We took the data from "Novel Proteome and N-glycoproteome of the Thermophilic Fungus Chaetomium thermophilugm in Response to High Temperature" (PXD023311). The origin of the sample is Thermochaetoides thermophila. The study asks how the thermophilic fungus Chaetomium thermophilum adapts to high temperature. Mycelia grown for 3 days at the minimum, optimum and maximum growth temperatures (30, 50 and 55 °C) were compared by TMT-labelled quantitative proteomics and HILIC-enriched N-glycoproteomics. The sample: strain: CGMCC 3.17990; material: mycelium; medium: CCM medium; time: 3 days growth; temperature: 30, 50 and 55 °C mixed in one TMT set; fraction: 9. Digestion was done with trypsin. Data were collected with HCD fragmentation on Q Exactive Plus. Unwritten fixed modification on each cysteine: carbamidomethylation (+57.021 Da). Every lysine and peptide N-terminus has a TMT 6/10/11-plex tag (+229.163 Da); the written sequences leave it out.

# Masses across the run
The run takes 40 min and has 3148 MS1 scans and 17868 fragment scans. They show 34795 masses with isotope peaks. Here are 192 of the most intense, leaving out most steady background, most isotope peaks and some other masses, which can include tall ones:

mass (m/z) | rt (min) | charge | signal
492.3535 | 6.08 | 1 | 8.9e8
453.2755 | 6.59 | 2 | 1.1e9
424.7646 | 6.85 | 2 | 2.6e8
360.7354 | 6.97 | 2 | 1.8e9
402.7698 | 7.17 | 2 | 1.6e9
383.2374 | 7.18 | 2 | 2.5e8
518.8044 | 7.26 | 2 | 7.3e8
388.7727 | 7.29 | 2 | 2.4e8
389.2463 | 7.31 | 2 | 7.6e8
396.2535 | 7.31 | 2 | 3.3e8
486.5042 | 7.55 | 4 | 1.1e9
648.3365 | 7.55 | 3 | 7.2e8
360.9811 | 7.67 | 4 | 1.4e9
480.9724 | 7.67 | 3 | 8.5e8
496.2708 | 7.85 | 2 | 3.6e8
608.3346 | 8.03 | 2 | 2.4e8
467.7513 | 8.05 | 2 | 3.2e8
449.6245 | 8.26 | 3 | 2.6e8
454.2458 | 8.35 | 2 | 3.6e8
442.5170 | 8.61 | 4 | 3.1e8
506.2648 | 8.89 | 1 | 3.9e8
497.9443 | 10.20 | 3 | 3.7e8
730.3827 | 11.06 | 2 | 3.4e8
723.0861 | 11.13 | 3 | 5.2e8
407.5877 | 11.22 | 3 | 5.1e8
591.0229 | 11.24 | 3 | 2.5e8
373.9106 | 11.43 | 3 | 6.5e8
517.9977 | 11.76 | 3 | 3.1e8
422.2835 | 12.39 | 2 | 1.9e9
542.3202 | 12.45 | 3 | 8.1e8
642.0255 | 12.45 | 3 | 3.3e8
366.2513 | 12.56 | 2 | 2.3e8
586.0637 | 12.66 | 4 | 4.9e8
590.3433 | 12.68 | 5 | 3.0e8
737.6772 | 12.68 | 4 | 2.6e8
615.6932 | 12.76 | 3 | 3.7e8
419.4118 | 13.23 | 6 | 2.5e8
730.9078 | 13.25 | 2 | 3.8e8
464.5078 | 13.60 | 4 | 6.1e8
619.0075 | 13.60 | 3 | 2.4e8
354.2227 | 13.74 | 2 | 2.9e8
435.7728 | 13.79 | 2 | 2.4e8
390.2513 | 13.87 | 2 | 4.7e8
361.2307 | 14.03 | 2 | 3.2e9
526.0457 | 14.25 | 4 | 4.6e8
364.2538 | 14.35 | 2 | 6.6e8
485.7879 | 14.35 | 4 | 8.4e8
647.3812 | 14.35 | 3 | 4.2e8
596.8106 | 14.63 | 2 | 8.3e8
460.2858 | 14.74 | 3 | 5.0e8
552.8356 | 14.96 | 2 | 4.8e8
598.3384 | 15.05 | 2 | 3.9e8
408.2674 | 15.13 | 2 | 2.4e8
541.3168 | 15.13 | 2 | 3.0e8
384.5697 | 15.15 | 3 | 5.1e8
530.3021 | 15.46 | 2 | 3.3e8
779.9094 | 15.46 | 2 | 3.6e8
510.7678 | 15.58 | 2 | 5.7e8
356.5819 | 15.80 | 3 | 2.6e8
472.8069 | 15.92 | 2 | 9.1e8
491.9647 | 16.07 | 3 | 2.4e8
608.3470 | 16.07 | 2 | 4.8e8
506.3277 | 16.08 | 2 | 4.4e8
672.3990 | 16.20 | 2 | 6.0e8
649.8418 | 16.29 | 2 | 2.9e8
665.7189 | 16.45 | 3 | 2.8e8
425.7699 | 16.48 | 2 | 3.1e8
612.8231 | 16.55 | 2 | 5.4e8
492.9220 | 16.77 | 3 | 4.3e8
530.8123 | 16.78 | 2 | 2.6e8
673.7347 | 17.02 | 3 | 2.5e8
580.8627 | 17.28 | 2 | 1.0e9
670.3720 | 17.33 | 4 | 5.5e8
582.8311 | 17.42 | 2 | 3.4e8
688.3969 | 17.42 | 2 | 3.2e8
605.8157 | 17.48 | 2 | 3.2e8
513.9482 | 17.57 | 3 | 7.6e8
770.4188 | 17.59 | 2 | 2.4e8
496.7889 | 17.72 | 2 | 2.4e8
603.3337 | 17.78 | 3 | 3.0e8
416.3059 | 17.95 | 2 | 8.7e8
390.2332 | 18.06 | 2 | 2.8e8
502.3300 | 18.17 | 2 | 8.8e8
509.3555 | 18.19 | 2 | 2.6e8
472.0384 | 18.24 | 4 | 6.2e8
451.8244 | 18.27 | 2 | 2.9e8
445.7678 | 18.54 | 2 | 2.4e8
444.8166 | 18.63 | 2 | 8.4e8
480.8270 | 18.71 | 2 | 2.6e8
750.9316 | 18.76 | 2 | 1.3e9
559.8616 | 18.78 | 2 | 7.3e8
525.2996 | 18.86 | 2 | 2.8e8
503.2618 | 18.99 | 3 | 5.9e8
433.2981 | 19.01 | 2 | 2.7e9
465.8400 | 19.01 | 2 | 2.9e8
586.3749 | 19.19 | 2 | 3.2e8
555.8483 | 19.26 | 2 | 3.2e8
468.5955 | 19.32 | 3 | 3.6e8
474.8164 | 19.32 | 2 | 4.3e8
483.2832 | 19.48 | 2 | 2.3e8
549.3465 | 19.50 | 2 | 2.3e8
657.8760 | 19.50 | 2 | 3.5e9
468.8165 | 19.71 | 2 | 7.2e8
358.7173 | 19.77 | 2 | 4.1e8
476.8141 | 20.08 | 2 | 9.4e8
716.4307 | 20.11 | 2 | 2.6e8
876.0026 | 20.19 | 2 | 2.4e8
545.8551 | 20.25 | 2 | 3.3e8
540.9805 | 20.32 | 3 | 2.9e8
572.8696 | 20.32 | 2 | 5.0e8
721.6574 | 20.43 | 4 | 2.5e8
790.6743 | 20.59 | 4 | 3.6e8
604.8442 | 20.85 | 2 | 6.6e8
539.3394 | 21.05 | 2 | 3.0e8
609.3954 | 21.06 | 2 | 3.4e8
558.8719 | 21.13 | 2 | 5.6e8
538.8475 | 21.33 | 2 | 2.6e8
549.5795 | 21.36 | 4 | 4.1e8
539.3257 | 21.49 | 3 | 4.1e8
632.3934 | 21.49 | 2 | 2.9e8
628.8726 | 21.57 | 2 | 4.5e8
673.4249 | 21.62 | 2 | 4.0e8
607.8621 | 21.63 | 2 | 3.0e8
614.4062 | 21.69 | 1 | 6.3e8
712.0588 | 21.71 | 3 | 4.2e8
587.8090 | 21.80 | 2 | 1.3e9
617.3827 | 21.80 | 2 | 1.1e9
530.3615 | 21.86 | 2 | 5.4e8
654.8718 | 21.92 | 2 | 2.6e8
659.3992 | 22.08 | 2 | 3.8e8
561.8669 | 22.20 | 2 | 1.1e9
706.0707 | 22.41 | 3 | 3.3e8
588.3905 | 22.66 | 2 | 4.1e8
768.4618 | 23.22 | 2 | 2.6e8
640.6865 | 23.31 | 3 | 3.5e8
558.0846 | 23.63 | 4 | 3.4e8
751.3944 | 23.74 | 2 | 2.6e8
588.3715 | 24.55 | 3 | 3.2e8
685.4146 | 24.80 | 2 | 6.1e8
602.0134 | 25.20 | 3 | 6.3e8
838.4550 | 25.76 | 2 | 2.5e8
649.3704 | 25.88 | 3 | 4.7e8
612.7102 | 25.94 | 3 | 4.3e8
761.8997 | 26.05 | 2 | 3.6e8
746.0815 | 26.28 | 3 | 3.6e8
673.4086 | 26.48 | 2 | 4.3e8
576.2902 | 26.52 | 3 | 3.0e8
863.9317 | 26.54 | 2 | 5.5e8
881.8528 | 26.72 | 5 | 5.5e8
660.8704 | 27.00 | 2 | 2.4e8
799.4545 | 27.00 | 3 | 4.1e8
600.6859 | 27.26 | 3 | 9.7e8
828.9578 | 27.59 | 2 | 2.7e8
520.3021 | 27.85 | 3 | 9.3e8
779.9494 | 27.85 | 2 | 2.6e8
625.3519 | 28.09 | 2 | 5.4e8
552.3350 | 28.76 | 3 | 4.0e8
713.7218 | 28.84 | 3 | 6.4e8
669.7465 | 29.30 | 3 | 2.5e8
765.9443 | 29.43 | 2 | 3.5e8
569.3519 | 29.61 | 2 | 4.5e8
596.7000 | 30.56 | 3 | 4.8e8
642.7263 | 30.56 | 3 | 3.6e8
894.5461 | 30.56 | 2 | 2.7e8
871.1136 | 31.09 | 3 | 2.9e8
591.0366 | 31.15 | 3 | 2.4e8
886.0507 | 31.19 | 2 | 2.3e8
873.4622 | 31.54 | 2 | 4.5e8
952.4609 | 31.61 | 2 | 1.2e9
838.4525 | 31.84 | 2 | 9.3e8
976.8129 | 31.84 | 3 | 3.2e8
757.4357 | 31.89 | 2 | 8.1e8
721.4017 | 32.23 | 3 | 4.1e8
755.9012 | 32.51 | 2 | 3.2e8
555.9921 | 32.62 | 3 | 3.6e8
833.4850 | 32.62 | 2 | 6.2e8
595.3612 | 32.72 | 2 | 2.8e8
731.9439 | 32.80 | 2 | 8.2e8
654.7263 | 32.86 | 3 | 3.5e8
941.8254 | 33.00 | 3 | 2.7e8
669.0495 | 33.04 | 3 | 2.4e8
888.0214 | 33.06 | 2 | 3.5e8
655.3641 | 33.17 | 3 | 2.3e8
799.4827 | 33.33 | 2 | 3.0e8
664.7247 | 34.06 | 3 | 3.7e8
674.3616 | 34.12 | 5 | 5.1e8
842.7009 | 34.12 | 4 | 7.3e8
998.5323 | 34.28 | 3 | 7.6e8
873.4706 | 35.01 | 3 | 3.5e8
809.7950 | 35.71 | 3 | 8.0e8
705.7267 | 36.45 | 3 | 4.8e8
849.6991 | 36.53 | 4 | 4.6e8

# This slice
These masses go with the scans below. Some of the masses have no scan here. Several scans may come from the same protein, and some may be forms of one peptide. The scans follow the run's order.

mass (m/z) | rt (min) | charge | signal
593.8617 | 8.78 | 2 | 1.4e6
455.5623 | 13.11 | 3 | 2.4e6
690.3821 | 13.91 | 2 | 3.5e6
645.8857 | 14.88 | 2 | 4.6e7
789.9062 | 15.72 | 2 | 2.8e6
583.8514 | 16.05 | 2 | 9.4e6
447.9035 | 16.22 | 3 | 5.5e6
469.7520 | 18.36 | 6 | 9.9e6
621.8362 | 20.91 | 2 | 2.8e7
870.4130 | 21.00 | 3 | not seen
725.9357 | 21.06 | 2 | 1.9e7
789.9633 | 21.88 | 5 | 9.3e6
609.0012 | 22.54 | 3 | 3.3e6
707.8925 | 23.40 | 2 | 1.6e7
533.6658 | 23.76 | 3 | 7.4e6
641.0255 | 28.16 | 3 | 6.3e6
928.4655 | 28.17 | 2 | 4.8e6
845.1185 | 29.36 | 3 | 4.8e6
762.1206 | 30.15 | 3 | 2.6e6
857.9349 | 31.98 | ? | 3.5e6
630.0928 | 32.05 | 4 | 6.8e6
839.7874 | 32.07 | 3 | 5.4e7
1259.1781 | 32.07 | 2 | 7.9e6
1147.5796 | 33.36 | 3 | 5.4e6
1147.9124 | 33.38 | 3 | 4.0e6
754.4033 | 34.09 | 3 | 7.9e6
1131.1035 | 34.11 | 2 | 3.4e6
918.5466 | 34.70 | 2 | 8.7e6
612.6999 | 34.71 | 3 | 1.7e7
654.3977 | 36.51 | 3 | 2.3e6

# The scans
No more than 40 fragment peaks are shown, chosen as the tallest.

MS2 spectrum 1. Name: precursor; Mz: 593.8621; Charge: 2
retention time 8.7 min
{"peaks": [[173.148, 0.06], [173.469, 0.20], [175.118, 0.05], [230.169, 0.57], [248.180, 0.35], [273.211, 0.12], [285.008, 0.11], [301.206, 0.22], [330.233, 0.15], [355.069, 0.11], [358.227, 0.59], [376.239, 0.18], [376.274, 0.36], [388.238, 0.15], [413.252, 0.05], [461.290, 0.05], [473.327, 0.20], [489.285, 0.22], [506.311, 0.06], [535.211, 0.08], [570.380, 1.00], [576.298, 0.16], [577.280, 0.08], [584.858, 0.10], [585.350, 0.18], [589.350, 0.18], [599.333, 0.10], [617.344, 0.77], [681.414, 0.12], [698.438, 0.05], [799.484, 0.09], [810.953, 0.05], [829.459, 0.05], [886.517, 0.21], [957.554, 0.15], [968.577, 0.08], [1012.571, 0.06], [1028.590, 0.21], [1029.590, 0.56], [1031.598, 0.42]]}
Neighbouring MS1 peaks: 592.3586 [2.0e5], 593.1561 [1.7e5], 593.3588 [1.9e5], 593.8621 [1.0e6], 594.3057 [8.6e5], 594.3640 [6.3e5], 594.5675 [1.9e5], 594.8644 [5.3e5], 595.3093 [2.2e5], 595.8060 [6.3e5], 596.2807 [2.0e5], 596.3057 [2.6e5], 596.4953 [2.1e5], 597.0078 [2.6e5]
Best hit: ASTQPPK
Est. probability: 99%
Assigned peaks: 230.169 is tag ion, 273.211 is a1, 301.206 is b1, 376.274 is y1, 388.238 is b2, 461.290 is a3, 473.327 is y2, 489.285 is b3, 570.380 is y3, 584.858 is precursor-H2O²⁺, 585.350 is precursor-NH3²⁺, 589.350 is a4, 599.333 is b4-H2O, 617.344 is b4, 681.414 is y4-NH3, 698.438 is y4, 799.484 is y5, 886.517 is y6

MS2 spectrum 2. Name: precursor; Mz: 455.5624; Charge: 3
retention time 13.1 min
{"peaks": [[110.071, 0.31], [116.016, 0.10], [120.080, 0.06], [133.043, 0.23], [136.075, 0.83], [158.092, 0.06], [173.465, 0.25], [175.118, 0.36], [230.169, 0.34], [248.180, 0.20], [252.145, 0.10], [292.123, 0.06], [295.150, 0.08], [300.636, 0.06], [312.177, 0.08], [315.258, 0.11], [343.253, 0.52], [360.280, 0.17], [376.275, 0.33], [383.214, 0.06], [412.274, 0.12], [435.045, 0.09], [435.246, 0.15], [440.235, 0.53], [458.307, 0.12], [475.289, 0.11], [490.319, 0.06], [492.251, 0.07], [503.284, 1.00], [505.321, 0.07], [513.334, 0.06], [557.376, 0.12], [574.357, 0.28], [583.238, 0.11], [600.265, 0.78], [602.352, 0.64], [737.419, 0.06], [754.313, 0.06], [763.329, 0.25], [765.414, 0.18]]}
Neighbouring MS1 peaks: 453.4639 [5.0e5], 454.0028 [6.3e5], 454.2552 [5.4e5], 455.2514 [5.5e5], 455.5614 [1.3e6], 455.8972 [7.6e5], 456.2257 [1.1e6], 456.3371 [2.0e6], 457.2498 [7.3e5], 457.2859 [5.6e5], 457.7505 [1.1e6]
Best hit: ICVYCGAHR
Est. probability: 99%
Assigned peaks: 110.071 is H immonium, 133.043 is C(cam) immonium, 136.075 is Y immonium, 158.092 is y1-NH3, 175.118 is y1, 230.169 is tag ion, 292.123 is y5-NH3²⁺, 295.150 is y2-NH3, 300.636 is y5²⁺, 312.177 is y2, 315.258 is a1, 343.253 is b1, 383.214 is y3, 440.235 is y4, 475.289 is a2, 503.284 is b2, 574.357 is a3, 583.238 is y5-NH3, 600.265 is y5, 602.352 is b3, 737.419 is a4, 763.329 is y6, 765.414 is b4

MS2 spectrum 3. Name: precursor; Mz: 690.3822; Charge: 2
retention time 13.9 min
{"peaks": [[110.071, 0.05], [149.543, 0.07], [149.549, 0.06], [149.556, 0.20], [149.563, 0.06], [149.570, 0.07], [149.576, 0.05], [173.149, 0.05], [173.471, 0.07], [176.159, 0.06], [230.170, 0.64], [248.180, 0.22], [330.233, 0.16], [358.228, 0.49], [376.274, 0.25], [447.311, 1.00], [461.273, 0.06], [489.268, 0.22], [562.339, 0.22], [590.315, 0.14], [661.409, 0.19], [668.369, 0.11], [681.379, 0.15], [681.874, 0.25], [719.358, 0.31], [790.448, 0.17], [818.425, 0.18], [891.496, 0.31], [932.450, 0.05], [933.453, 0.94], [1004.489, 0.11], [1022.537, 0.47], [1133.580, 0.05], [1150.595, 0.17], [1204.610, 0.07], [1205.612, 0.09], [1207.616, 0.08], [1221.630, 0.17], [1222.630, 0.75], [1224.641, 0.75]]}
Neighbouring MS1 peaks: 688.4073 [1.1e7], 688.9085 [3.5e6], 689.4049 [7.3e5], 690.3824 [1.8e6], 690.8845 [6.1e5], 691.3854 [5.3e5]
Best hit: QMTEVDAK
Est. probability: 99%
Assigned peaks: 230.170 is tag ion, 330.233 is a1, 358.228 is b1, 376.274 is y1, 447.311 is y2, 461.273 is a2, 489.268 is b2, 562.339 is y3, 590.315 is b3, 661.409 is y4, 681.379 is precursor-H2O²⁺, 681.874 is precursor-NH3²⁺, 719.358 is b4, 790.448 is y5, 818.425 is b5, 891.496 is y6, 933.453 is b6, 1004.489 is b7, 1022.537 is y7

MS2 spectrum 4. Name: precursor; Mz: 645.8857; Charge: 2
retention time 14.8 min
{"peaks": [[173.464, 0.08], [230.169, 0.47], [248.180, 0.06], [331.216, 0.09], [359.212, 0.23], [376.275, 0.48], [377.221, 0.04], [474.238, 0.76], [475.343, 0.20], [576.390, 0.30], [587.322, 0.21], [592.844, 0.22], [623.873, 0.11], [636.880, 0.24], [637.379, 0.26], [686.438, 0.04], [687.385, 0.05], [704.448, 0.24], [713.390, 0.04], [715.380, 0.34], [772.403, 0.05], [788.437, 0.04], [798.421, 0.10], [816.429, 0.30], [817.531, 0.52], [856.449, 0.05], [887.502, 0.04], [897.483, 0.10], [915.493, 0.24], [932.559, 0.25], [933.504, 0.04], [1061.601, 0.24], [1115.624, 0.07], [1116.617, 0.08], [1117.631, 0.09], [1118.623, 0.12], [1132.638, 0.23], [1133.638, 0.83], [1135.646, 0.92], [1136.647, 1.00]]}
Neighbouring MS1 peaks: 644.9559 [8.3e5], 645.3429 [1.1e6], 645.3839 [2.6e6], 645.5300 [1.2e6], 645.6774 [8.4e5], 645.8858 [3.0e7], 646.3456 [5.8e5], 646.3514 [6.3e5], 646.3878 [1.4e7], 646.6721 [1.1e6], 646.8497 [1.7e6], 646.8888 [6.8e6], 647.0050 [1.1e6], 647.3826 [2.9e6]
Best hit: EDLQTVK
Est. probability: 99%
Assigned peaks: 230.169 is tag ion, 331.216 is a1, 359.212 is b1, 376.275 is y1, 474.238 is b2, 475.343 is y2, 576.390 is y3, 587.322 is b3, 636.880 is precursor-H2O²⁺, 637.379 is precursor-H2O²⁺ isotope, 686.438 is y4-H2O, 687.385 is a4, 704.448 is y4, 715.380 is b4, 788.437 is a5, 798.421 is b5-H2O, 816.429 is b5, 817.531 is y5, 887.502 is a6, 897.483 is b6-H2O, 915.493 is b6, 932.559 is y6

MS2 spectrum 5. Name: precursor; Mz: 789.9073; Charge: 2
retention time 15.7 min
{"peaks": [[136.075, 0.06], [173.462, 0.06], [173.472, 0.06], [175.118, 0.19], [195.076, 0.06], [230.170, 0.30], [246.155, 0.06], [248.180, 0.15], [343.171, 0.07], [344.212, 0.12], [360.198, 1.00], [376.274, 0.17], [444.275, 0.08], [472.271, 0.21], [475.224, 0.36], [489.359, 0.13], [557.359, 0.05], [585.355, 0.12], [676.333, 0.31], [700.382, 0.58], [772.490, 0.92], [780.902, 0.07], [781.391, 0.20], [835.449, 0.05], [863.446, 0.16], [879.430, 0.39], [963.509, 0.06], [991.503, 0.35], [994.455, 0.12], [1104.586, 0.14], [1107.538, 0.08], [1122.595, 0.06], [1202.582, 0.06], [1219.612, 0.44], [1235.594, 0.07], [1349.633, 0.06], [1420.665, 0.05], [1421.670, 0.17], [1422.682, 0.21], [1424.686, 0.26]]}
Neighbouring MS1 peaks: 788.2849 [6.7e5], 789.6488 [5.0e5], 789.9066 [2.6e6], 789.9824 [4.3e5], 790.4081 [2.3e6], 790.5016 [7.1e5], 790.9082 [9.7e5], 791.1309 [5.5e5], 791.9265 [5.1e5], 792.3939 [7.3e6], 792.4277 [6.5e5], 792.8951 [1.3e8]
Best hit: NQIDYQIN[+0.9840]NAR
Est. probability: 99%
Assigned peaks: 136.075 is Y immonium, 175.118 is y1, 230.170 is tag ion, 246.155 is y2, 343.171 is y3-NH3, 344.212 is b1, 360.198 is y3, 444.275 is a2, 472.271 is b2, 475.224 is y4, 557.359 is a3, 585.355 is b3, 700.382 is b4, 780.902 is precursor-H2O²⁺, 781.391 is precursor-NH3²⁺, 835.449 is a5, 863.446 is b5, 879.430 is y7, 963.509 is a6, 991.503 is b6, 994.455 is y8, 1104.586 is b7, 1107.538 is y9, 1202.582 is b8-NH3, 1219.612 is b8, 1235.594 is y10

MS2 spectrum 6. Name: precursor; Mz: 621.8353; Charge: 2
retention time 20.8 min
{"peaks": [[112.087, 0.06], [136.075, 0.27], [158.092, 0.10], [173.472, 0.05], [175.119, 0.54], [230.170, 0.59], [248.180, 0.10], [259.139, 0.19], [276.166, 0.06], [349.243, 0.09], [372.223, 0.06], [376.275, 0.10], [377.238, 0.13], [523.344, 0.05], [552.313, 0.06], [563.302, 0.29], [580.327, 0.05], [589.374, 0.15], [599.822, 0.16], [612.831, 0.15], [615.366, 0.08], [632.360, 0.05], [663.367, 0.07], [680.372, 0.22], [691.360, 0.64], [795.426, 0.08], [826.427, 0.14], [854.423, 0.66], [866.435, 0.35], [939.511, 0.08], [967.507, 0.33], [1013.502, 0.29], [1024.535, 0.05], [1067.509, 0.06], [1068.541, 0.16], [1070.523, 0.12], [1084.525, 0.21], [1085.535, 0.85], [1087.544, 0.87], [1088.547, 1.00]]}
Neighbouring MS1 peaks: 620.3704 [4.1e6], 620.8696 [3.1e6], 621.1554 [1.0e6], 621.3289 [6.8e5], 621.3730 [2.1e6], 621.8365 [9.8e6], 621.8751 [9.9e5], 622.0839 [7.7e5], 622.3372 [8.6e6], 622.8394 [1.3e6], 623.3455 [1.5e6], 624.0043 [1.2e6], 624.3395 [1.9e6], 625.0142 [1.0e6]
Best hit: FGEQYLTR
Est. probability: 99%
Assigned peaks: 112.087 is R-NH3 immonium, 136.075 is Y immonium, 158.092 is y1-NH3, 175.119 is y1, 230.170 is tag ion, 259.139 is y2-NH3, 276.166 is y2, 349.243 is a1, 372.223 is y3-NH3, 377.238 is b1, 552.313 is y4, 563.302 is b3, 612.831 is precursor-H2O²⁺, 663.367 is a4, 680.372 is y5, 691.360 is b4, 826.427 is a5, 854.423 is b5, 866.435 is y7, 939.511 is a6, 967.507 is b6

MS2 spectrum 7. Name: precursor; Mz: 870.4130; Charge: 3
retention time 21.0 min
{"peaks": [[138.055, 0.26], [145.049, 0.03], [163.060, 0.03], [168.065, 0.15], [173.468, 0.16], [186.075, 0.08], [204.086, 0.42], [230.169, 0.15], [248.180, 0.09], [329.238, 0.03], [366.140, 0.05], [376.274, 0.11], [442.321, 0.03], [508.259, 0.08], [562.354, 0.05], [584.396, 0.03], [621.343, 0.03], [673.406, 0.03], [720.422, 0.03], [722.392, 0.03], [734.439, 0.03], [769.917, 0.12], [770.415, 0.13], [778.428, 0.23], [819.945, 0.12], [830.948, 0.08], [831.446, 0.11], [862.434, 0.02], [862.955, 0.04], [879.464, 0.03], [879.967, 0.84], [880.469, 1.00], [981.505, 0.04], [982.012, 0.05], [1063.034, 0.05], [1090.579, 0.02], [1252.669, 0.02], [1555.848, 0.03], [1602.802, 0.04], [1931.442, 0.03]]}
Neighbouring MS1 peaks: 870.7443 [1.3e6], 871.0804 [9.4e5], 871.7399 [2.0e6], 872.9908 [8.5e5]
Best hit: unassigned

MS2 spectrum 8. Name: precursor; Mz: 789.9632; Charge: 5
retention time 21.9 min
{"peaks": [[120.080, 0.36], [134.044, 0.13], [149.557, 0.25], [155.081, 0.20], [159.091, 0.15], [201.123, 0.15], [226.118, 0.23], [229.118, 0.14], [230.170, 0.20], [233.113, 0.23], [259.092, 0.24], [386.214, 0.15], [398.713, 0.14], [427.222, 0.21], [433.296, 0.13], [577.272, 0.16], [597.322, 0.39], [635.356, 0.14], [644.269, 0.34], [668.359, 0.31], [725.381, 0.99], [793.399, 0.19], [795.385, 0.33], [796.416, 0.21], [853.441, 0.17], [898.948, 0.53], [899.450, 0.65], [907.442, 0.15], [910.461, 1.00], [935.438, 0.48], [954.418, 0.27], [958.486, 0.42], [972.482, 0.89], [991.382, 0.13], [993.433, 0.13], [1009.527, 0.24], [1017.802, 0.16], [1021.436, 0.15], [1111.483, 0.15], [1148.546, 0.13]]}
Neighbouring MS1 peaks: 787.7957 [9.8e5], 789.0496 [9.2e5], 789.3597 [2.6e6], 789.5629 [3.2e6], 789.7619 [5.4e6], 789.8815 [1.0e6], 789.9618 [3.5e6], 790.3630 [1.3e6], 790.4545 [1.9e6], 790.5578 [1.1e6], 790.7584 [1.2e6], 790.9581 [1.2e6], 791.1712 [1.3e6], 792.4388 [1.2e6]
Best hit: none found

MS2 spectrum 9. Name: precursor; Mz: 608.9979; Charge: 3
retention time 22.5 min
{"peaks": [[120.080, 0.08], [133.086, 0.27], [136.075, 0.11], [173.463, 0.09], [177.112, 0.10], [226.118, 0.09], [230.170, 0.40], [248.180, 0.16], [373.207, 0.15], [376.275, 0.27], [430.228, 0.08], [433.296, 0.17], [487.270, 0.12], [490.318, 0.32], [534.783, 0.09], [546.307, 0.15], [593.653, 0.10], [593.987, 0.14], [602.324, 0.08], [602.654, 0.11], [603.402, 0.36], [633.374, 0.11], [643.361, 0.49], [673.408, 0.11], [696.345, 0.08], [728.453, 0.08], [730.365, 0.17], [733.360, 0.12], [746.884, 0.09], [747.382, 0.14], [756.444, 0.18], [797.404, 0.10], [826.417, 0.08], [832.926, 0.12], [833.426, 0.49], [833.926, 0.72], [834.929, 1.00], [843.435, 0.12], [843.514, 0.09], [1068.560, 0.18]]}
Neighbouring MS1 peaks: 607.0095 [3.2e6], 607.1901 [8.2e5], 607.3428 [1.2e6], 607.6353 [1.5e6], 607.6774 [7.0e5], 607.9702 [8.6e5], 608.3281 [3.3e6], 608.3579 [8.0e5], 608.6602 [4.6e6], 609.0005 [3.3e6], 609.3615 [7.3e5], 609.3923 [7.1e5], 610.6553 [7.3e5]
Best hit: AADVGIPQLSMHSIR picked at isotope +1
Est. probability: 50%
Other possibilities: anything else (prob. 50%)
Assigned peaks: 230.170 is tag ion, 487.270 is b3, 534.783 is y9²⁺, 643.361 is b5, 728.453 is a6, 730.365 is y6, 756.444 is b6, 826.417 is y7-NH3, 1068.560 is y9

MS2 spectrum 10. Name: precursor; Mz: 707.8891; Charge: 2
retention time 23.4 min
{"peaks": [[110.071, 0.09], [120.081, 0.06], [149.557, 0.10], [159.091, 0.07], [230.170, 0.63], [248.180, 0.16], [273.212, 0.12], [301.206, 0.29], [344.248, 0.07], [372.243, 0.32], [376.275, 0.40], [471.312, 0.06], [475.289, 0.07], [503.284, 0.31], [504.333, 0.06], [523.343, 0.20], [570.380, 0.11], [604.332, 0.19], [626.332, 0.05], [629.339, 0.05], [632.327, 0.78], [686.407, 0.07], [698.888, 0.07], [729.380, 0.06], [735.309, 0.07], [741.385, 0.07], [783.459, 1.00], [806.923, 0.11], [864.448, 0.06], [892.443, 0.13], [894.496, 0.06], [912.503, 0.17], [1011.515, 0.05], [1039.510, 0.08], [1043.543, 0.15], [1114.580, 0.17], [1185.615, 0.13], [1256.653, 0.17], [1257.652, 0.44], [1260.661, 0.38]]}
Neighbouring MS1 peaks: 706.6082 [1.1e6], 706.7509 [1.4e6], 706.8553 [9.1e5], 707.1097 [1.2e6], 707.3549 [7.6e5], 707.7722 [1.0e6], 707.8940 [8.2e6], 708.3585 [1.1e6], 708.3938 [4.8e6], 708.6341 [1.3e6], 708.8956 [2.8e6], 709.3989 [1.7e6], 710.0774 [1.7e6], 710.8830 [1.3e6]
Best hit: AAMEPYFK
Est. probability: 99%
Assigned peaks: 120.081 is F immonium, 230.170 is tag ion, 273.212 is a1, 301.206 is b1, 344.248 is a2, 372.243 is b2, 376.275 is y1, 475.289 is a3, 503.284 is b3, 523.343 is y2, 604.332 is a4, 632.327 is b4, 686.407 is y3, 698.888 is precursor-H2O²⁺, 729.380 is b5, 783.459 is y4, 864.448 is a6, 892.443 is b6, 894.496 is y5-H2O, 912.503 is y5, 1011.515 is a7, 1039.510 is b7, 1043.543 is y6, 1114.580 is y7

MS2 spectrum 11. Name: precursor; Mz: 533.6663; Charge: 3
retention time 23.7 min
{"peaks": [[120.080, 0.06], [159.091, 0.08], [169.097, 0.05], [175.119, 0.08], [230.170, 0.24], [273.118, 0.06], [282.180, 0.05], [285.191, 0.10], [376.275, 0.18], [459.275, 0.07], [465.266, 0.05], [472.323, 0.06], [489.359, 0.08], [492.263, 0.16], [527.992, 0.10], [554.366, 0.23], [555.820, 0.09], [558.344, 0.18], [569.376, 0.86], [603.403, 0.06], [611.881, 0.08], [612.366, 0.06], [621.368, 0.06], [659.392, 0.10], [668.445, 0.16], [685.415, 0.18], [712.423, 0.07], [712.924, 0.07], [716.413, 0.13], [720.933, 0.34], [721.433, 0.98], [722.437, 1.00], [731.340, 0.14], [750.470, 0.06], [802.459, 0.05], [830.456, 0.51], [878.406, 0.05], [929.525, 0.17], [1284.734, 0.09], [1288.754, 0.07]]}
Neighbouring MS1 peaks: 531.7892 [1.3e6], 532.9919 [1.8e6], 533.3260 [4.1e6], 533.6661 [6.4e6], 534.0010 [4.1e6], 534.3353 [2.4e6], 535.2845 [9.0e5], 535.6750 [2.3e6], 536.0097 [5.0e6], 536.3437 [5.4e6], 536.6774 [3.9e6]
Best hit: FDKFNLK
Est. probability: 99%
Assigned peaks: 120.080 is F immonium, 230.170 is tag ion, 376.275 is y1, 489.359 is y2, 492.263 is b2, 527.992 is precursor-NH3³⁺, 554.366 is y5²⁺, 555.820 is b5²⁺, 603.403 is y3, 611.881 is y6²⁺, 612.366 is b6²⁺, 750.470 is y4
Likely interfering peptide: QTVTGNVVPALIR, charge 3, m/z 532.99; its peaks: 175.119 is y1, 459.275 is b2, 472.323 is y4, 558.344 is b3, 569.376 is y5, 659.392 is b4, 668.445 is y6, 716.413 is b5, 830.456 is b6, 929.525 is b7

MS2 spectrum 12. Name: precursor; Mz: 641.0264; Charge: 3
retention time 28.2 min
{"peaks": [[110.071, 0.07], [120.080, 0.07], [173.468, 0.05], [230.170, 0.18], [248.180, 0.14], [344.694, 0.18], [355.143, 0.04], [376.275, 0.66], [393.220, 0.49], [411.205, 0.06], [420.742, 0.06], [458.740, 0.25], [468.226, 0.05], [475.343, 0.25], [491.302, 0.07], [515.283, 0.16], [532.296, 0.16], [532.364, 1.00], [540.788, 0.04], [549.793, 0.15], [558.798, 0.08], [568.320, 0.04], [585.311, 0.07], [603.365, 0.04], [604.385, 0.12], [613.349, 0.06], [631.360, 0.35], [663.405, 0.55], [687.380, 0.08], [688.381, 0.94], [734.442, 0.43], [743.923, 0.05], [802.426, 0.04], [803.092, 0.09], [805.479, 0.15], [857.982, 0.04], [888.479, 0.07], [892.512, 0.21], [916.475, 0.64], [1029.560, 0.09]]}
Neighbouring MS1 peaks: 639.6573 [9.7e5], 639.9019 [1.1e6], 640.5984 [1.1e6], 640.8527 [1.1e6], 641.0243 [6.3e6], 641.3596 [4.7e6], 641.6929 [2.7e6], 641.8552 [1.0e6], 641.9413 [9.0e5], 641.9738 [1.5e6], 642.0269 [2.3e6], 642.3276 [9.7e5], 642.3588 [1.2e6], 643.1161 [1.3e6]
Best hit: SGGTVGPMLSAAMGVK
Est. probability: 99%
Assigned peaks: 230.170 is tag ion, 376.275 is y1, 475.343 is y2, 532.296 is b4, 532.364 is y3, 603.365 is a5, 613.349 is b5-H2O, 631.360 is b5, 663.405 is y4, 688.381 is b6, 734.442 is y5, 805.479 is y6, 888.479 is a8, 892.512 is y7, 916.475 is b8, 1029.560 is b9

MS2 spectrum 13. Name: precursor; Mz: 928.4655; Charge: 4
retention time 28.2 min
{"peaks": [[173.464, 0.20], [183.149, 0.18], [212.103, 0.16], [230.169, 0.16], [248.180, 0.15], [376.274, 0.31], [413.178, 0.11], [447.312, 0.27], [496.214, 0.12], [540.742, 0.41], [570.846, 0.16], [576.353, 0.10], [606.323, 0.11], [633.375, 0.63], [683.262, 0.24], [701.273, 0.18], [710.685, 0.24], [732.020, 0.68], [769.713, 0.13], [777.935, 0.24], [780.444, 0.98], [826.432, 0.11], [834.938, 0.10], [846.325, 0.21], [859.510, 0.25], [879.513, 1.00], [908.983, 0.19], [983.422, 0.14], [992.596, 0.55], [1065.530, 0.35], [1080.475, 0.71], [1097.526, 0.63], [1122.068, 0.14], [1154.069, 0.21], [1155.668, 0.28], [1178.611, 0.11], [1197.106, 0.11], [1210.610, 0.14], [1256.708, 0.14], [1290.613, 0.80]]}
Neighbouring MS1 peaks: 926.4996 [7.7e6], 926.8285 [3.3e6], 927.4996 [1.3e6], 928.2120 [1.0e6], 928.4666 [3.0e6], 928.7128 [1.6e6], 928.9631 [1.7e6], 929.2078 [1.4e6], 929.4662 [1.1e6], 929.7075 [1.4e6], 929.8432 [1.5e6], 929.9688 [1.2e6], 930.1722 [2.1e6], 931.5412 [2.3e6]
Best hit: RKPGQDIGEDFDM[+15.9949]DDLLPLPGSCEEVFR picked at isotope +1
Est. probability: 90%
Assigned peaks: 230.169 is tag ion, 540.742 is y9²⁺, 570.846 is b6²⁺, 606.323 is b12³⁺, 732.020 is b15³⁺, 769.713 is b16³⁺, 777.935 is b10²⁺, 908.983 is b12²⁺, 983.422 is y8, 1080.475 is y9, 1097.526 is b15²⁺, 1154.069 is b16²⁺, 1210.610 is b17²⁺, 1290.613 is y11

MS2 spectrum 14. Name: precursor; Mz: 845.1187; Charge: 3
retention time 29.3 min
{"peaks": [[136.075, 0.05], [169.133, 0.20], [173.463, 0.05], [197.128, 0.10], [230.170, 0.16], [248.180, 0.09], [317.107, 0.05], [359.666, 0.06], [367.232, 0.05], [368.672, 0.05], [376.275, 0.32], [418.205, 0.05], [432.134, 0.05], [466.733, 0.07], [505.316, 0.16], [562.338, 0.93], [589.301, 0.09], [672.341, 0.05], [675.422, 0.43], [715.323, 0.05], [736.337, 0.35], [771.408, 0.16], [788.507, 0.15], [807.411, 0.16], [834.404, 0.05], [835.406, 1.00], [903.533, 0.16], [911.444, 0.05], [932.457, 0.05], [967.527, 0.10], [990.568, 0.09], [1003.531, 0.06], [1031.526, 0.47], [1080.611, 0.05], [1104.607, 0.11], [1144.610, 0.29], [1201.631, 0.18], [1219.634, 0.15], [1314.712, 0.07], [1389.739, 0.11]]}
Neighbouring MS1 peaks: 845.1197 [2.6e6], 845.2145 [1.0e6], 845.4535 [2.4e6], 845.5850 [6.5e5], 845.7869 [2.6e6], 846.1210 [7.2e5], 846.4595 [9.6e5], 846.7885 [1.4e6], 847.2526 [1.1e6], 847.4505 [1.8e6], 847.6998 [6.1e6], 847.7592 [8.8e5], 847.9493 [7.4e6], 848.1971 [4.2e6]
Best hit: ETEM[+15.9949]VPVIGIDNSDLLGEK
Est. probability: 99%
Assigned peaks: 169.133 is int VP-CO, 197.128 is int VP, 230.170 is tag ion, 317.107 is int DNS, 367.232 is int PVIG, 376.275 is y1, 432.134 is int DNSD, 505.316 is y2, 562.338 is y3, 589.301 is b3, 672.341 is b4-CH4SO, 675.422 is y4, 736.337 is b4, 771.408 is b5-CH4SO, 788.507 is y5, 807.411 is a5, 835.406 is b5, 903.533 is y6, 932.457 is b6, 967.527 is b7-CH4SO, 990.568 is y7, 1003.531 is a7, 1031.526 is b7, 1080.611 is b8-CH4SO, 1104.607 is y8, 1144.610 is b8, 1201.631 is b9, 1219.634 is y9, 1314.712 is b10, 1389.739 is y11

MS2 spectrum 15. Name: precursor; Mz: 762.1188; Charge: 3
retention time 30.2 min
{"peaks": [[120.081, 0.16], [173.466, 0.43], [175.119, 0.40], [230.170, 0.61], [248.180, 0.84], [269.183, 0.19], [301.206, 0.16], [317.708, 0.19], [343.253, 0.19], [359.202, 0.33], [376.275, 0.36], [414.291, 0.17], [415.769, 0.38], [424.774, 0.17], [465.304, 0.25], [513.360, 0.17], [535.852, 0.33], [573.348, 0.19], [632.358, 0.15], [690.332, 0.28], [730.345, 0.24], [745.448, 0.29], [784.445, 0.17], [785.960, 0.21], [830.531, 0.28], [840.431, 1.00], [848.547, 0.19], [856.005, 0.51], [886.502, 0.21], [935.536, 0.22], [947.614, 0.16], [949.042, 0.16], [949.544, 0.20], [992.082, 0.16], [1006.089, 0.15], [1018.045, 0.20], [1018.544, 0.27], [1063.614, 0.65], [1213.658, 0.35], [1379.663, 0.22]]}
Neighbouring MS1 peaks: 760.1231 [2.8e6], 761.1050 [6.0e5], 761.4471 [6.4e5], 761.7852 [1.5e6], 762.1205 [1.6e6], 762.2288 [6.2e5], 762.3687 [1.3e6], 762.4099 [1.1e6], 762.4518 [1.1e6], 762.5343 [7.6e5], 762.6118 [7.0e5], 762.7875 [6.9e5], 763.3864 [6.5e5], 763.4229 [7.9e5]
Best hit: ALVAEKPLTEAQ[+0.9840]WLVR picked at isotope +1
Est. probability: 55%
Other possibilities: anything else (prob. 45%)
Assigned peaks: 175.119 is y1, 230.170 is tag ion, 301.206 is b1, 414.291 is b2, 513.360 is b3, 535.852 is b6²⁺, 573.348 is y4, 785.960 is y11²⁺, 856.005 is b12²⁺, 935.536 is y14²⁺, 949.042 is b13²⁺, 949.544 is b13²⁺ isotope, 992.082 is y15²⁺, 1213.658 is y10

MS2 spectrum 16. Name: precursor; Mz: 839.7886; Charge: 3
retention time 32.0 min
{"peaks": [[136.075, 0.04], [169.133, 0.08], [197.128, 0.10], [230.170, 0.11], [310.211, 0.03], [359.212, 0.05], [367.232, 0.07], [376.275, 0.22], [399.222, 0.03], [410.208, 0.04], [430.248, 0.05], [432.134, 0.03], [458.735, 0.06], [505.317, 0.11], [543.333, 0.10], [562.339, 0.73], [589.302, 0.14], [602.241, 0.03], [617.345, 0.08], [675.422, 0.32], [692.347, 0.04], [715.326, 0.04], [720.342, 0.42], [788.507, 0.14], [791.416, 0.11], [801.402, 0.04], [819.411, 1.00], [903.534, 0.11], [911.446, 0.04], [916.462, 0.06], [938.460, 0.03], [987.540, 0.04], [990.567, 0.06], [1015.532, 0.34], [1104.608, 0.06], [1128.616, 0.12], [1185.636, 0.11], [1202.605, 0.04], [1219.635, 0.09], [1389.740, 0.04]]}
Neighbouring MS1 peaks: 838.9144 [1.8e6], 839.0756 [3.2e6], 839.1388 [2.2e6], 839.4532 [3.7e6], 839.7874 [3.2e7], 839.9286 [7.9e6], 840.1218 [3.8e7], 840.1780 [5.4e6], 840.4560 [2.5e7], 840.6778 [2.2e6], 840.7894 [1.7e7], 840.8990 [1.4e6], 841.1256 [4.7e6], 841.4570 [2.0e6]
Relative to scan 14, this peptide measures about 15.99 Da lighter. Recurring here: that scan's y3, y4, y5, y6, y7, y8, y9 and y11. Moved by the same mass: that scan's b4 to 720.342, b5 to 819.411, b6 to 916.462, b7 to 1015.532, b8 to 1128.616.
Best hit: ETEMVPVIGIDNSDLLGEK
Est. probability: 99%
Assigned peaks: 169.133 is int VP-CO, 197.128 is int VP, 230.170 is tag ion, 310.211 is int PVI, 359.212 is b1, 367.232 is int PVIG, 376.275 is y1, 399.222 is int IGID, 432.134 is int DNSD, 505.317 is y2, 562.339 is y3, 589.302 is b3, 675.422 is y4, 692.347 is a4, 720.342 is b4, 788.507 is y5, 791.416 is a5, 801.402 is b5-H2O, 819.411 is b5, 903.534 is y6, 916.462 is b6, 987.540 is a7, 990.567 is y7, 1015.532 is b7, 1104.608 is y8, 1128.616 is b8, 1185.636 is b9, 1202.605 is y9-NH3, 1219.635 is y9, 1389.740 is y11

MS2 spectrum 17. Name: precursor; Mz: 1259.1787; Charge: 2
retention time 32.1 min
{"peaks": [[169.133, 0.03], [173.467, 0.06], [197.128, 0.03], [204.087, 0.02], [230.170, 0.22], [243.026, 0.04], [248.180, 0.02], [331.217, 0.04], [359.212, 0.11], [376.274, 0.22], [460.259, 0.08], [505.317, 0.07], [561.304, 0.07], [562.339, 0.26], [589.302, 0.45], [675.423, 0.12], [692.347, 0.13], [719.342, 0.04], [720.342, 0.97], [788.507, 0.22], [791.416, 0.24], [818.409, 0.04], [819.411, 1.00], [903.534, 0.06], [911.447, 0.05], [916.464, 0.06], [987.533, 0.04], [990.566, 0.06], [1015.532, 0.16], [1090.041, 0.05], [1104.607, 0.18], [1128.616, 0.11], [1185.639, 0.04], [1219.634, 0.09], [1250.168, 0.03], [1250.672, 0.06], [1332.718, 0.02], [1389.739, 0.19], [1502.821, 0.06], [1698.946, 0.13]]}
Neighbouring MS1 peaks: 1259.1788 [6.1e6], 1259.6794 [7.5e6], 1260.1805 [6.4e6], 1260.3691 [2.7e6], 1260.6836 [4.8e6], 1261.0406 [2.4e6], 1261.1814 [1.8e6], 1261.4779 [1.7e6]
Same neutral mass as scan 16, in a different charge state and at about the same time. Shared peaks include scan 16's y3, y4, y5, y6, y7, y8, y9 and y11.
Best hit: ETEMVPVIGIDNSDLLGEK
Est. probability: 99%
Assigned peaks: 169.133 is int VP-CO, 197.128 is int VP, 230.170 is tag ion, 331.217 is a1, 359.212 is b1, 376.274 is y1, 460.259 is b2, 505.317 is y2, 561.304 is a3, 562.339 is y3, 589.302 is b3, 675.423 is y4, 692.347 is a4, 720.342 is b4, 788.507 is y5, 791.416 is a5, 819.411 is b5, 903.534 is y6, 916.464 is b6, 987.533 is a7, 990.566 is y7, 1015.532 is b7, 1104.607 is y8, 1128.616 is b8, 1185.639 is b9, 1219.634 is y9, 1250.168 is precursor-H2O²⁺, 1250.672 is precursor-NH3²⁺, 1332.718 is y10, 1389.739 is y11, 1502.821 is y12, 1698.946 is y14

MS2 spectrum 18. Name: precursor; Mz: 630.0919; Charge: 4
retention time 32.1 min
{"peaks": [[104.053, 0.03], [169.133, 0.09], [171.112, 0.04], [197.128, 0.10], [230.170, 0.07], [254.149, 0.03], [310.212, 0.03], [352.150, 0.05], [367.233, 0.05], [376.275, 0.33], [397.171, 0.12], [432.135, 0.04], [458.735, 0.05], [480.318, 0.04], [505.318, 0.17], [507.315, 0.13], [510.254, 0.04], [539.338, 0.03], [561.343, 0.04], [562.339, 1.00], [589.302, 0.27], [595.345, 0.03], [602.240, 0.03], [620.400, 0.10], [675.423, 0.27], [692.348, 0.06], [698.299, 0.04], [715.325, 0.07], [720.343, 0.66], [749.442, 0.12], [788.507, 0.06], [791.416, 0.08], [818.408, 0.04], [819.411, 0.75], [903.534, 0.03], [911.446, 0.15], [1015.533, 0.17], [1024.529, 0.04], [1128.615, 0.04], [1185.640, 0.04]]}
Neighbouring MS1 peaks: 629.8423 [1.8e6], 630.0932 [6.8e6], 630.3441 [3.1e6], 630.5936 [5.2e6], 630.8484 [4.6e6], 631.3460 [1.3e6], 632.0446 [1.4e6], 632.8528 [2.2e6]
The same neutral mass as scan 17, at another charge and at about the same time. The peaks in common include scan 17's b8, b9, y1, y2, y3, y4, y5 and y6.
Best hit: ETEMVPVIGIDNSDLLGEK
Est. probability: 99%
Assigned peaks: 104.053 is M immonium, 169.133 is int VP-CO, 171.112 is int IG, 197.128 is int VP, 230.170 is tag ion, 310.212 is int PVI, 367.233 is int PVIG, 376.275 is y1, 432.135 is int DNSD, 480.318 is int PVIGI, 505.318 is y2, 562.339 is y3, 589.302 is b3, 595.345 is int PVIGID, 675.423 is y4, 692.348 is a4, 720.343 is b4, 788.507 is y5, 791.416 is a5, 819.411 is b5, 903.534 is y6, 1015.533 is b7, 1128.615 is b8, 1185.640 is b9

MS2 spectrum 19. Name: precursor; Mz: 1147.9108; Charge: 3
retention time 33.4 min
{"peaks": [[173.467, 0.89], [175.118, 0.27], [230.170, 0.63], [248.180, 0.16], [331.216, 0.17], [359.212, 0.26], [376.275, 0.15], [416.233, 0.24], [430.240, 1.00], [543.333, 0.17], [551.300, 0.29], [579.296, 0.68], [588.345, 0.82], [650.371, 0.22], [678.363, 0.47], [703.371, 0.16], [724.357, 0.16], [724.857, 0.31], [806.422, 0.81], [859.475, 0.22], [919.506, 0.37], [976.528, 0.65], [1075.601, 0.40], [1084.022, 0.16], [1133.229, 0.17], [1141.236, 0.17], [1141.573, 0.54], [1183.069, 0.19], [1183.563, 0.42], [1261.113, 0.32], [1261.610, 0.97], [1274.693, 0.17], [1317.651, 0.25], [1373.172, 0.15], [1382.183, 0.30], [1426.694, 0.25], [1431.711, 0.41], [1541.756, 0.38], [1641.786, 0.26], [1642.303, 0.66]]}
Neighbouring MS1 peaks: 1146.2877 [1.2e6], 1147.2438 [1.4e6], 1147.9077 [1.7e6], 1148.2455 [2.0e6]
Best hit: EGYVQLGVAQYAGALNETWWDRDLSVGGR picked at isotope +2
Est. probability: 90%
Other possibilities: EGYVQLGVAQYAGALN[+0.9840]ETWWDRDLSVGGR picked at isotope +1 (prob. 5%)
The 1 Da shift has two readings: isotope or deamidation.
Assigned peaks under the best match: 175.118 is y1, 230.170 is tag ion, 331.216 is a1, 359.212 is b1, 416.233 is b2, 430.240 is y8²⁺, 551.300 is a3, 579.296 is b3, 588.345 is y6, 650.371 is a4, 678.363 is b4, 703.371 is y7, 724.357 is y12²⁺, 724.857 is y12²⁺ isotope, 806.422 is b5, 859.475 is y8, 919.506 is b6, 976.528 is b7, 1075.601 is b8, 1141.236 is precursor-H2O³⁺, 1141.573 is precursor-NH3³⁺, 1183.069 is y21²⁺, 1183.563 is y21²⁺ isotope, 1261.113 is y23²⁺, 1261.610 is y23²⁺ isotope, 1274.693 is b10, 1317.651 is y24²⁺, 1373.172 is y25-NH3²⁺, 1426.694 is b23²⁺

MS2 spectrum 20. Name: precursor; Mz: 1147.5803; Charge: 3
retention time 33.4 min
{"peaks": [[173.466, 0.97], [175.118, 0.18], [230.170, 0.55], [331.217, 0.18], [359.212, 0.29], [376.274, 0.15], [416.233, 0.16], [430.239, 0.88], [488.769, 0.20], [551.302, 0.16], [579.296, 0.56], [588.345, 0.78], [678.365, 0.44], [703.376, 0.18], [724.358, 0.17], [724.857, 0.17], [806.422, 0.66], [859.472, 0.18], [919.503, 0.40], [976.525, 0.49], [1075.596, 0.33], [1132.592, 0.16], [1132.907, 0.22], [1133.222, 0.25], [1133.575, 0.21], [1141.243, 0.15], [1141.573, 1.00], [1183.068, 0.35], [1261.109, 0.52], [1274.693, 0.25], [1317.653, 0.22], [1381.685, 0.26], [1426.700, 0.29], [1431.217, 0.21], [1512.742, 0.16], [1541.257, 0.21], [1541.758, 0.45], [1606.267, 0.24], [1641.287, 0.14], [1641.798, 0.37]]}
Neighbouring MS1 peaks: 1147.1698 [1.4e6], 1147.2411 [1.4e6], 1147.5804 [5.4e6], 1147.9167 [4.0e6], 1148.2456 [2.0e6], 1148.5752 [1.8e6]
Best hit: EGYVQLGVAQYAGALNETWWDRDLSVGGR picked at isotope +1
Est. probability: 99%
Assigned peaks: 175.118 is y1, 230.170 is tag ion, 331.217 is a1, 359.212 is b1, 416.233 is b2, 430.239 is y8²⁺, 551.302 is a3, 579.296 is b3, 588.345 is y6, 678.365 is b4, 703.376 is y7, 724.358 is y12²⁺, 724.857 is y12²⁺ isotope, 806.422 is b5, 859.472 is y8, 919.503 is b6, 976.525 is b7, 1075.596 is b8, 1141.243 is precursor-H2O³⁺, 1141.573 is precursor-NH3³⁺, 1183.068 is y21²⁺, 1261.109 is y23²⁺, 1274.693 is b10, 1317.653 is y24²⁺, 1381.685 is y25²⁺, 1426.700 is b23²⁺, 1431.217 is y26²⁺, 1512.742 is y27²⁺, 1541.257 is y28²⁺, 1541.758 is y28²⁺ isotope

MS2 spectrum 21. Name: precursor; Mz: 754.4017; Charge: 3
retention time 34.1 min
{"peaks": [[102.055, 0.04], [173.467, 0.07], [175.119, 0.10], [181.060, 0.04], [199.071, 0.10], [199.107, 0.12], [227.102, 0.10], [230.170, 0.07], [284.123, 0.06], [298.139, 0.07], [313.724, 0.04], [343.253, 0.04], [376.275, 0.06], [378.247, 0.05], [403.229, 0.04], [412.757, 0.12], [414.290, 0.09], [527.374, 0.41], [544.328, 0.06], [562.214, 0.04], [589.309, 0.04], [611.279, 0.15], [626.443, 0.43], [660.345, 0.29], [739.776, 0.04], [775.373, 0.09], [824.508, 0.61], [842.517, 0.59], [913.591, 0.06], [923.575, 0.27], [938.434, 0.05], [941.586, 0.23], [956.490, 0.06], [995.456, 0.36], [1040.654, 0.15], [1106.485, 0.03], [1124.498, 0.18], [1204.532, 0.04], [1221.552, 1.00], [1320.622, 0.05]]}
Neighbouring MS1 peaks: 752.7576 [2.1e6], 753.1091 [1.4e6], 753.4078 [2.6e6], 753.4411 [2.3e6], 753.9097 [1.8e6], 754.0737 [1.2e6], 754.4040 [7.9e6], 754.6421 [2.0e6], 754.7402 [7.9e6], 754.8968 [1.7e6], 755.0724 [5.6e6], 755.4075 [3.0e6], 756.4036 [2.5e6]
Best hit: LALVESVVPEGYDAWVER
Est. probability: 99%
Assigned peaks: 102.055 is E immonium, 175.119 is y1, 199.107 is int PE-CO, 227.102 is int PE, 230.170 is tag ion, 284.123 is int PEG, 343.253 is b1, 403.229 is y3, 414.290 is b2, 527.374 is b3, 562.214 is int PEGYD, 589.309 is y4, 611.279 is y10²⁺, 626.443 is b4, 660.345 is y5, 775.373 is y6, 824.508 is b6-H2O, 842.517 is b6, 913.591 is a7, 923.575 is b7-H2O, 938.434 is y7, 941.586 is b7, 995.456 is y8, 1040.654 is b8, 1106.485 is y9-H2O, 1124.498 is y9, 1204.532 is y10-NH3, 1221.552 is y10, 1320.622 is y11

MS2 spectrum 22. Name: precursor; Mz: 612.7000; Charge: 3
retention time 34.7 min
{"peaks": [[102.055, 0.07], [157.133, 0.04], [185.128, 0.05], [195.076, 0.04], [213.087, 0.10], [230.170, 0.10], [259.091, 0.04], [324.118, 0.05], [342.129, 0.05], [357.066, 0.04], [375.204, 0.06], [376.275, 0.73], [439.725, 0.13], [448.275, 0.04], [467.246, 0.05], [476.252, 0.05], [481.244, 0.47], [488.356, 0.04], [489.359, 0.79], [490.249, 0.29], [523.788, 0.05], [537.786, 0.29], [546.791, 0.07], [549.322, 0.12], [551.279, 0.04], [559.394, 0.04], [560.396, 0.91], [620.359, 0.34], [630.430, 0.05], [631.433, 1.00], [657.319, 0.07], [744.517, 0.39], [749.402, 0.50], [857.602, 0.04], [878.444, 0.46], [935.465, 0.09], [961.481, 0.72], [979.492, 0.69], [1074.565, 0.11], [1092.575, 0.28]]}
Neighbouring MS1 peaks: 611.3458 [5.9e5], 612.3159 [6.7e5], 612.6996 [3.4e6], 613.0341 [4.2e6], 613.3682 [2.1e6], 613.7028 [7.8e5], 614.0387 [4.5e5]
Best hit: FATAEETLLAAIK
Est. probability: 99%
Assigned peaks: 102.055 is E immonium, 157.133 is int LA-CO, 185.128 is int LA, 230.170 is tag ion, 259.091 is int EE, 376.275 is y1, 448.275 is b2, 489.359 is y2, 549.322 is b3, 560.396 is y3, 620.359 is b4, 631.433 is y4, 744.517 is y5, 749.402 is b5, 857.602 is y6, 878.444 is b6, 961.481 is b7-H2O, 979.492 is b7, 1074.565 is b8-H2O, 1092.575 is b8

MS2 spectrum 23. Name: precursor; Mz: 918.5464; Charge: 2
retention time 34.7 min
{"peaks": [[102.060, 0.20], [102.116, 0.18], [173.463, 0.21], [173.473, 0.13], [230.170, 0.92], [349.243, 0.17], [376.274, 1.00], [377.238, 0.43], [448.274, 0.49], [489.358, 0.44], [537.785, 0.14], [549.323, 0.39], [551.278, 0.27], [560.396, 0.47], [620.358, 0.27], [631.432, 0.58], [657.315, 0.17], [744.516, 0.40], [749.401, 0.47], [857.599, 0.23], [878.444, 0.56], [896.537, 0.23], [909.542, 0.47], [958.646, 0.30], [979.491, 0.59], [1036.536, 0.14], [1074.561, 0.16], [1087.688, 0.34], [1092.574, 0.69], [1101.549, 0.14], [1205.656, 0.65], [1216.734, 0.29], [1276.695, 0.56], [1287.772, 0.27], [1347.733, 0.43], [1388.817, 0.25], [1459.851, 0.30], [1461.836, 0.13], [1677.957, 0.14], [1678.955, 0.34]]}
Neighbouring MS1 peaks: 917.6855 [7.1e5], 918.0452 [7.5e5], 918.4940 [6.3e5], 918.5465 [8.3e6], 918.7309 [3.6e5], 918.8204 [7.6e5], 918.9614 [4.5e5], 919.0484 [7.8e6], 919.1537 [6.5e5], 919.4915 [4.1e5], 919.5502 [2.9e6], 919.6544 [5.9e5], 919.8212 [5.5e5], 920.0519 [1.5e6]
Same neutral mass as scan 22, at another charge and at about the same time. The peaks in common include scan 22's b7, b8, y1, y2, y3, y4, y5 and y6.
Best hit: FATAEETLLAAIK
Est. probability: 99%
Assigned peaks: 230.170 is tag ion, 349.243 is a1, 376.274 is y1, 377.238 is b1, 448.274 is b2, 489.358 is y2, 549.323 is b3, 560.396 is y3, 620.358 is b4, 631.432 is y4, 744.516 is y5, 749.401 is b5, 857.599 is y6, 878.444 is b6, 909.542 is precursor-H2O²⁺, 958.646 is y7, 979.491 is b7, 1074.561 is b8-H2O, 1087.688 is y8, 1092.574 is b8, 1205.656 is b9, 1216.734 is y9, 1276.695 is b10, 1287.772 is y10, 1347.733 is b11, 1388.817 is y11, 1459.851 is y12

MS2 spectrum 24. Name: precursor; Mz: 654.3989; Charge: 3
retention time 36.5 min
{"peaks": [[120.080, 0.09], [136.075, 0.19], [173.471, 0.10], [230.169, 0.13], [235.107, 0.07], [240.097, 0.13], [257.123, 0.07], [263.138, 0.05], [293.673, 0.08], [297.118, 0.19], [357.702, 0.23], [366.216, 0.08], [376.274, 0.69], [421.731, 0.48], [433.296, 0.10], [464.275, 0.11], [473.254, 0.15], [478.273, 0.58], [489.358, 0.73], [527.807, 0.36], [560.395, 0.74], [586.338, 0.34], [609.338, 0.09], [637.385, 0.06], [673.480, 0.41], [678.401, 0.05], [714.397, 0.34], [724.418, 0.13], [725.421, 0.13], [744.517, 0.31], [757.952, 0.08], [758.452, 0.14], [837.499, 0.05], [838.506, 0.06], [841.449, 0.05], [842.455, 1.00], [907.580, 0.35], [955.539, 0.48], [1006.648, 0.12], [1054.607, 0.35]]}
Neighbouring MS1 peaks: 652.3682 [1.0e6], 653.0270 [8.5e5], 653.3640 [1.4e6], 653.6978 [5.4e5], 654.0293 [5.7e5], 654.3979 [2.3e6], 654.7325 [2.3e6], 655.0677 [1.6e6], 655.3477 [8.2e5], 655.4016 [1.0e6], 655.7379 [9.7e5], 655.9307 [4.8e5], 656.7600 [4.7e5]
Best hit: NEIQQIVYALALK
Est. probability: 99%
Assigned peaks: 136.075 is Y immonium, 230.169 is tag ion, 235.107 is int YA, 257.123 is int QQ, 263.138 is int VY, 376.274 is y1, 473.254 is b2, 489.358 is y2, 560.395 is y3, 586.338 is b3, 673.480 is y4, 714.397 is b4, 744.517 is y5, 842.455 is b5, 907.580 is y6, 955.539 is b6, 1006.648 is y7, 1054.607 is b7

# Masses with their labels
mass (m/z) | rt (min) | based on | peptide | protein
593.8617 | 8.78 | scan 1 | ASTQPPK | Aminopeptidase-like protein (G0SG74)
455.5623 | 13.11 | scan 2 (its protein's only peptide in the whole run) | ICVYCGAHR | Lysine decarboxylase-like protein (G0S7I1) (rests on one peptide)
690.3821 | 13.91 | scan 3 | QMTEVDAK | AMP deaminase (G0RZJ7)
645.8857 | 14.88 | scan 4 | EDLQTVK | Endocytosis protein 3 (G0S8K3)
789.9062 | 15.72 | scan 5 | NQIDYQIN[+0.9840]NAR | Endocytosis protein 3 (G0S8K3)
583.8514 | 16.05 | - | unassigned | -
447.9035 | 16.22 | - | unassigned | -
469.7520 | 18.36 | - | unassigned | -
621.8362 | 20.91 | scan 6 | FGEQYLTR | Endocytosis protein 3 (G0S8K3)
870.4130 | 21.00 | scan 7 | unassigned | -
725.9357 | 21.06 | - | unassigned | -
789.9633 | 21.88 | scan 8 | unassigned | -
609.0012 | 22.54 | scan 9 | AADVGIPQLSMHSIR picked at isotope +1 (uncertain) | Aminopeptidase-like protein (G0SG74), if the peptide is right
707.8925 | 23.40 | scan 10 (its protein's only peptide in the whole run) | AAMEPYFK | Probable Xaa-Pro aminopeptidase P (G0S4E0) (rests on one peptide)
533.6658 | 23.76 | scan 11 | FDKFNLK | AMP deaminase (G0RZJ7)
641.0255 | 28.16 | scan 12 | SGGTVGPMLSAAMGVK | Aminopeptidase-like protein (G0SG74)
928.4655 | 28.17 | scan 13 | RKPGQDIGEDFDM[+15.9949]DDLLPLPGSCEEVFR picked at isotope +1 | AMP deaminase (G0RZJ7)
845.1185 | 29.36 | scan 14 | ETEM[+15.9949]VPVIGIDNSDLLGEK | Aminopeptidase-like protein (G0SG74)
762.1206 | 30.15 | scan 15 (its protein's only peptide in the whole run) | ALVAEKPLTEAQ[+0.9840]WLVR picked at isotope +1 (uncertain) | Alternative oxidase (G0S4L5), if the peptide is right (rests on one peptide)
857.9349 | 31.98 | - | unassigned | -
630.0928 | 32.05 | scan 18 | ETEMVPVIGIDNSDLLGEK | Aminopeptidase-like protein (G0SG74)
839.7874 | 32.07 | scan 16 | ETEMVPVIGIDNSDLLGEK | Aminopeptidase-like protein (G0SG74)
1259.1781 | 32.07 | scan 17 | ETEMVPVIGIDNSDLLGEK | Aminopeptidase-like protein (G0SG74)
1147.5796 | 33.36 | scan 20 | EGYVQLGVAQYAGALNETWWDRDLSVGGR picked at isotope +1 | Aminopeptidase-like protein (G0SG74)
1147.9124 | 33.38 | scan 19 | EGYVQLGVAQYAGALNETWWDRDLSVGGR picked at isotope +2 | Aminopeptidase-like protein (G0SG74)
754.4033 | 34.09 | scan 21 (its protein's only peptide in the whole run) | LALVESVVPEGYDAWVER | NADH-ubiquinone oxidoreductase-like protein (G0S8H4) (rests on one peptide)
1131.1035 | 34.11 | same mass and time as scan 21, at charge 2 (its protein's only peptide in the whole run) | LALVESVVPEGYDAWVER | NADH-ubiquinone oxidoreductase-like protein (G0S8H4) (rests on one peptide)
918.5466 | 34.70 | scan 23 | FATAEETLLAAIK | ADP-ribosylation factor GTPase-activating protein (G0SBP6)
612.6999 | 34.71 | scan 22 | FATAEETLLAAIK | ADP-ribosylation factor GTPase-activating protein (G0SBP6)
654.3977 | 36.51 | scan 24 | NEIQQIVYALALK | ADP-ribosylation factor GTPase-activating protein (G0SBP6)

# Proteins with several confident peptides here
- Scans 1, 12, 14, 16, 17, 18, 19 and 20: 4 peptides of Aminopeptidase-like protein (CTHT_0065300, G0SG74, Chaetomium thermophilum). These scans cover residues 151-179, 222-240, 254-260 and 458-473 of its 519 residues. Scan 9 may belong here too.
- Scans 3, 11 and 13: 3 peptides of AMP deaminase (CTHT_0003200, G0RZJ7, Chaetomium thermophilum). These scans cover residues 138-145, 400-427 and 590-596 of its 1142 residues.
- Scans 4, 5 and 6: 3 peptides of Endocytosis protein 3 (CTHT_0038390, G0S8K3, Chaetomium thermophilum). These scans cover residues 227-237, 260-267 and 363-369 of its 400 residues.
- Scans 22, 23 and 24: 2 peptides of ADP-ribosylation factor GTPase-activating protein (CTHT_0054320, G0SBP6, Chaetomium thermophilum). These scans cover residues 871-883 and 885-897 of its 1058 residues.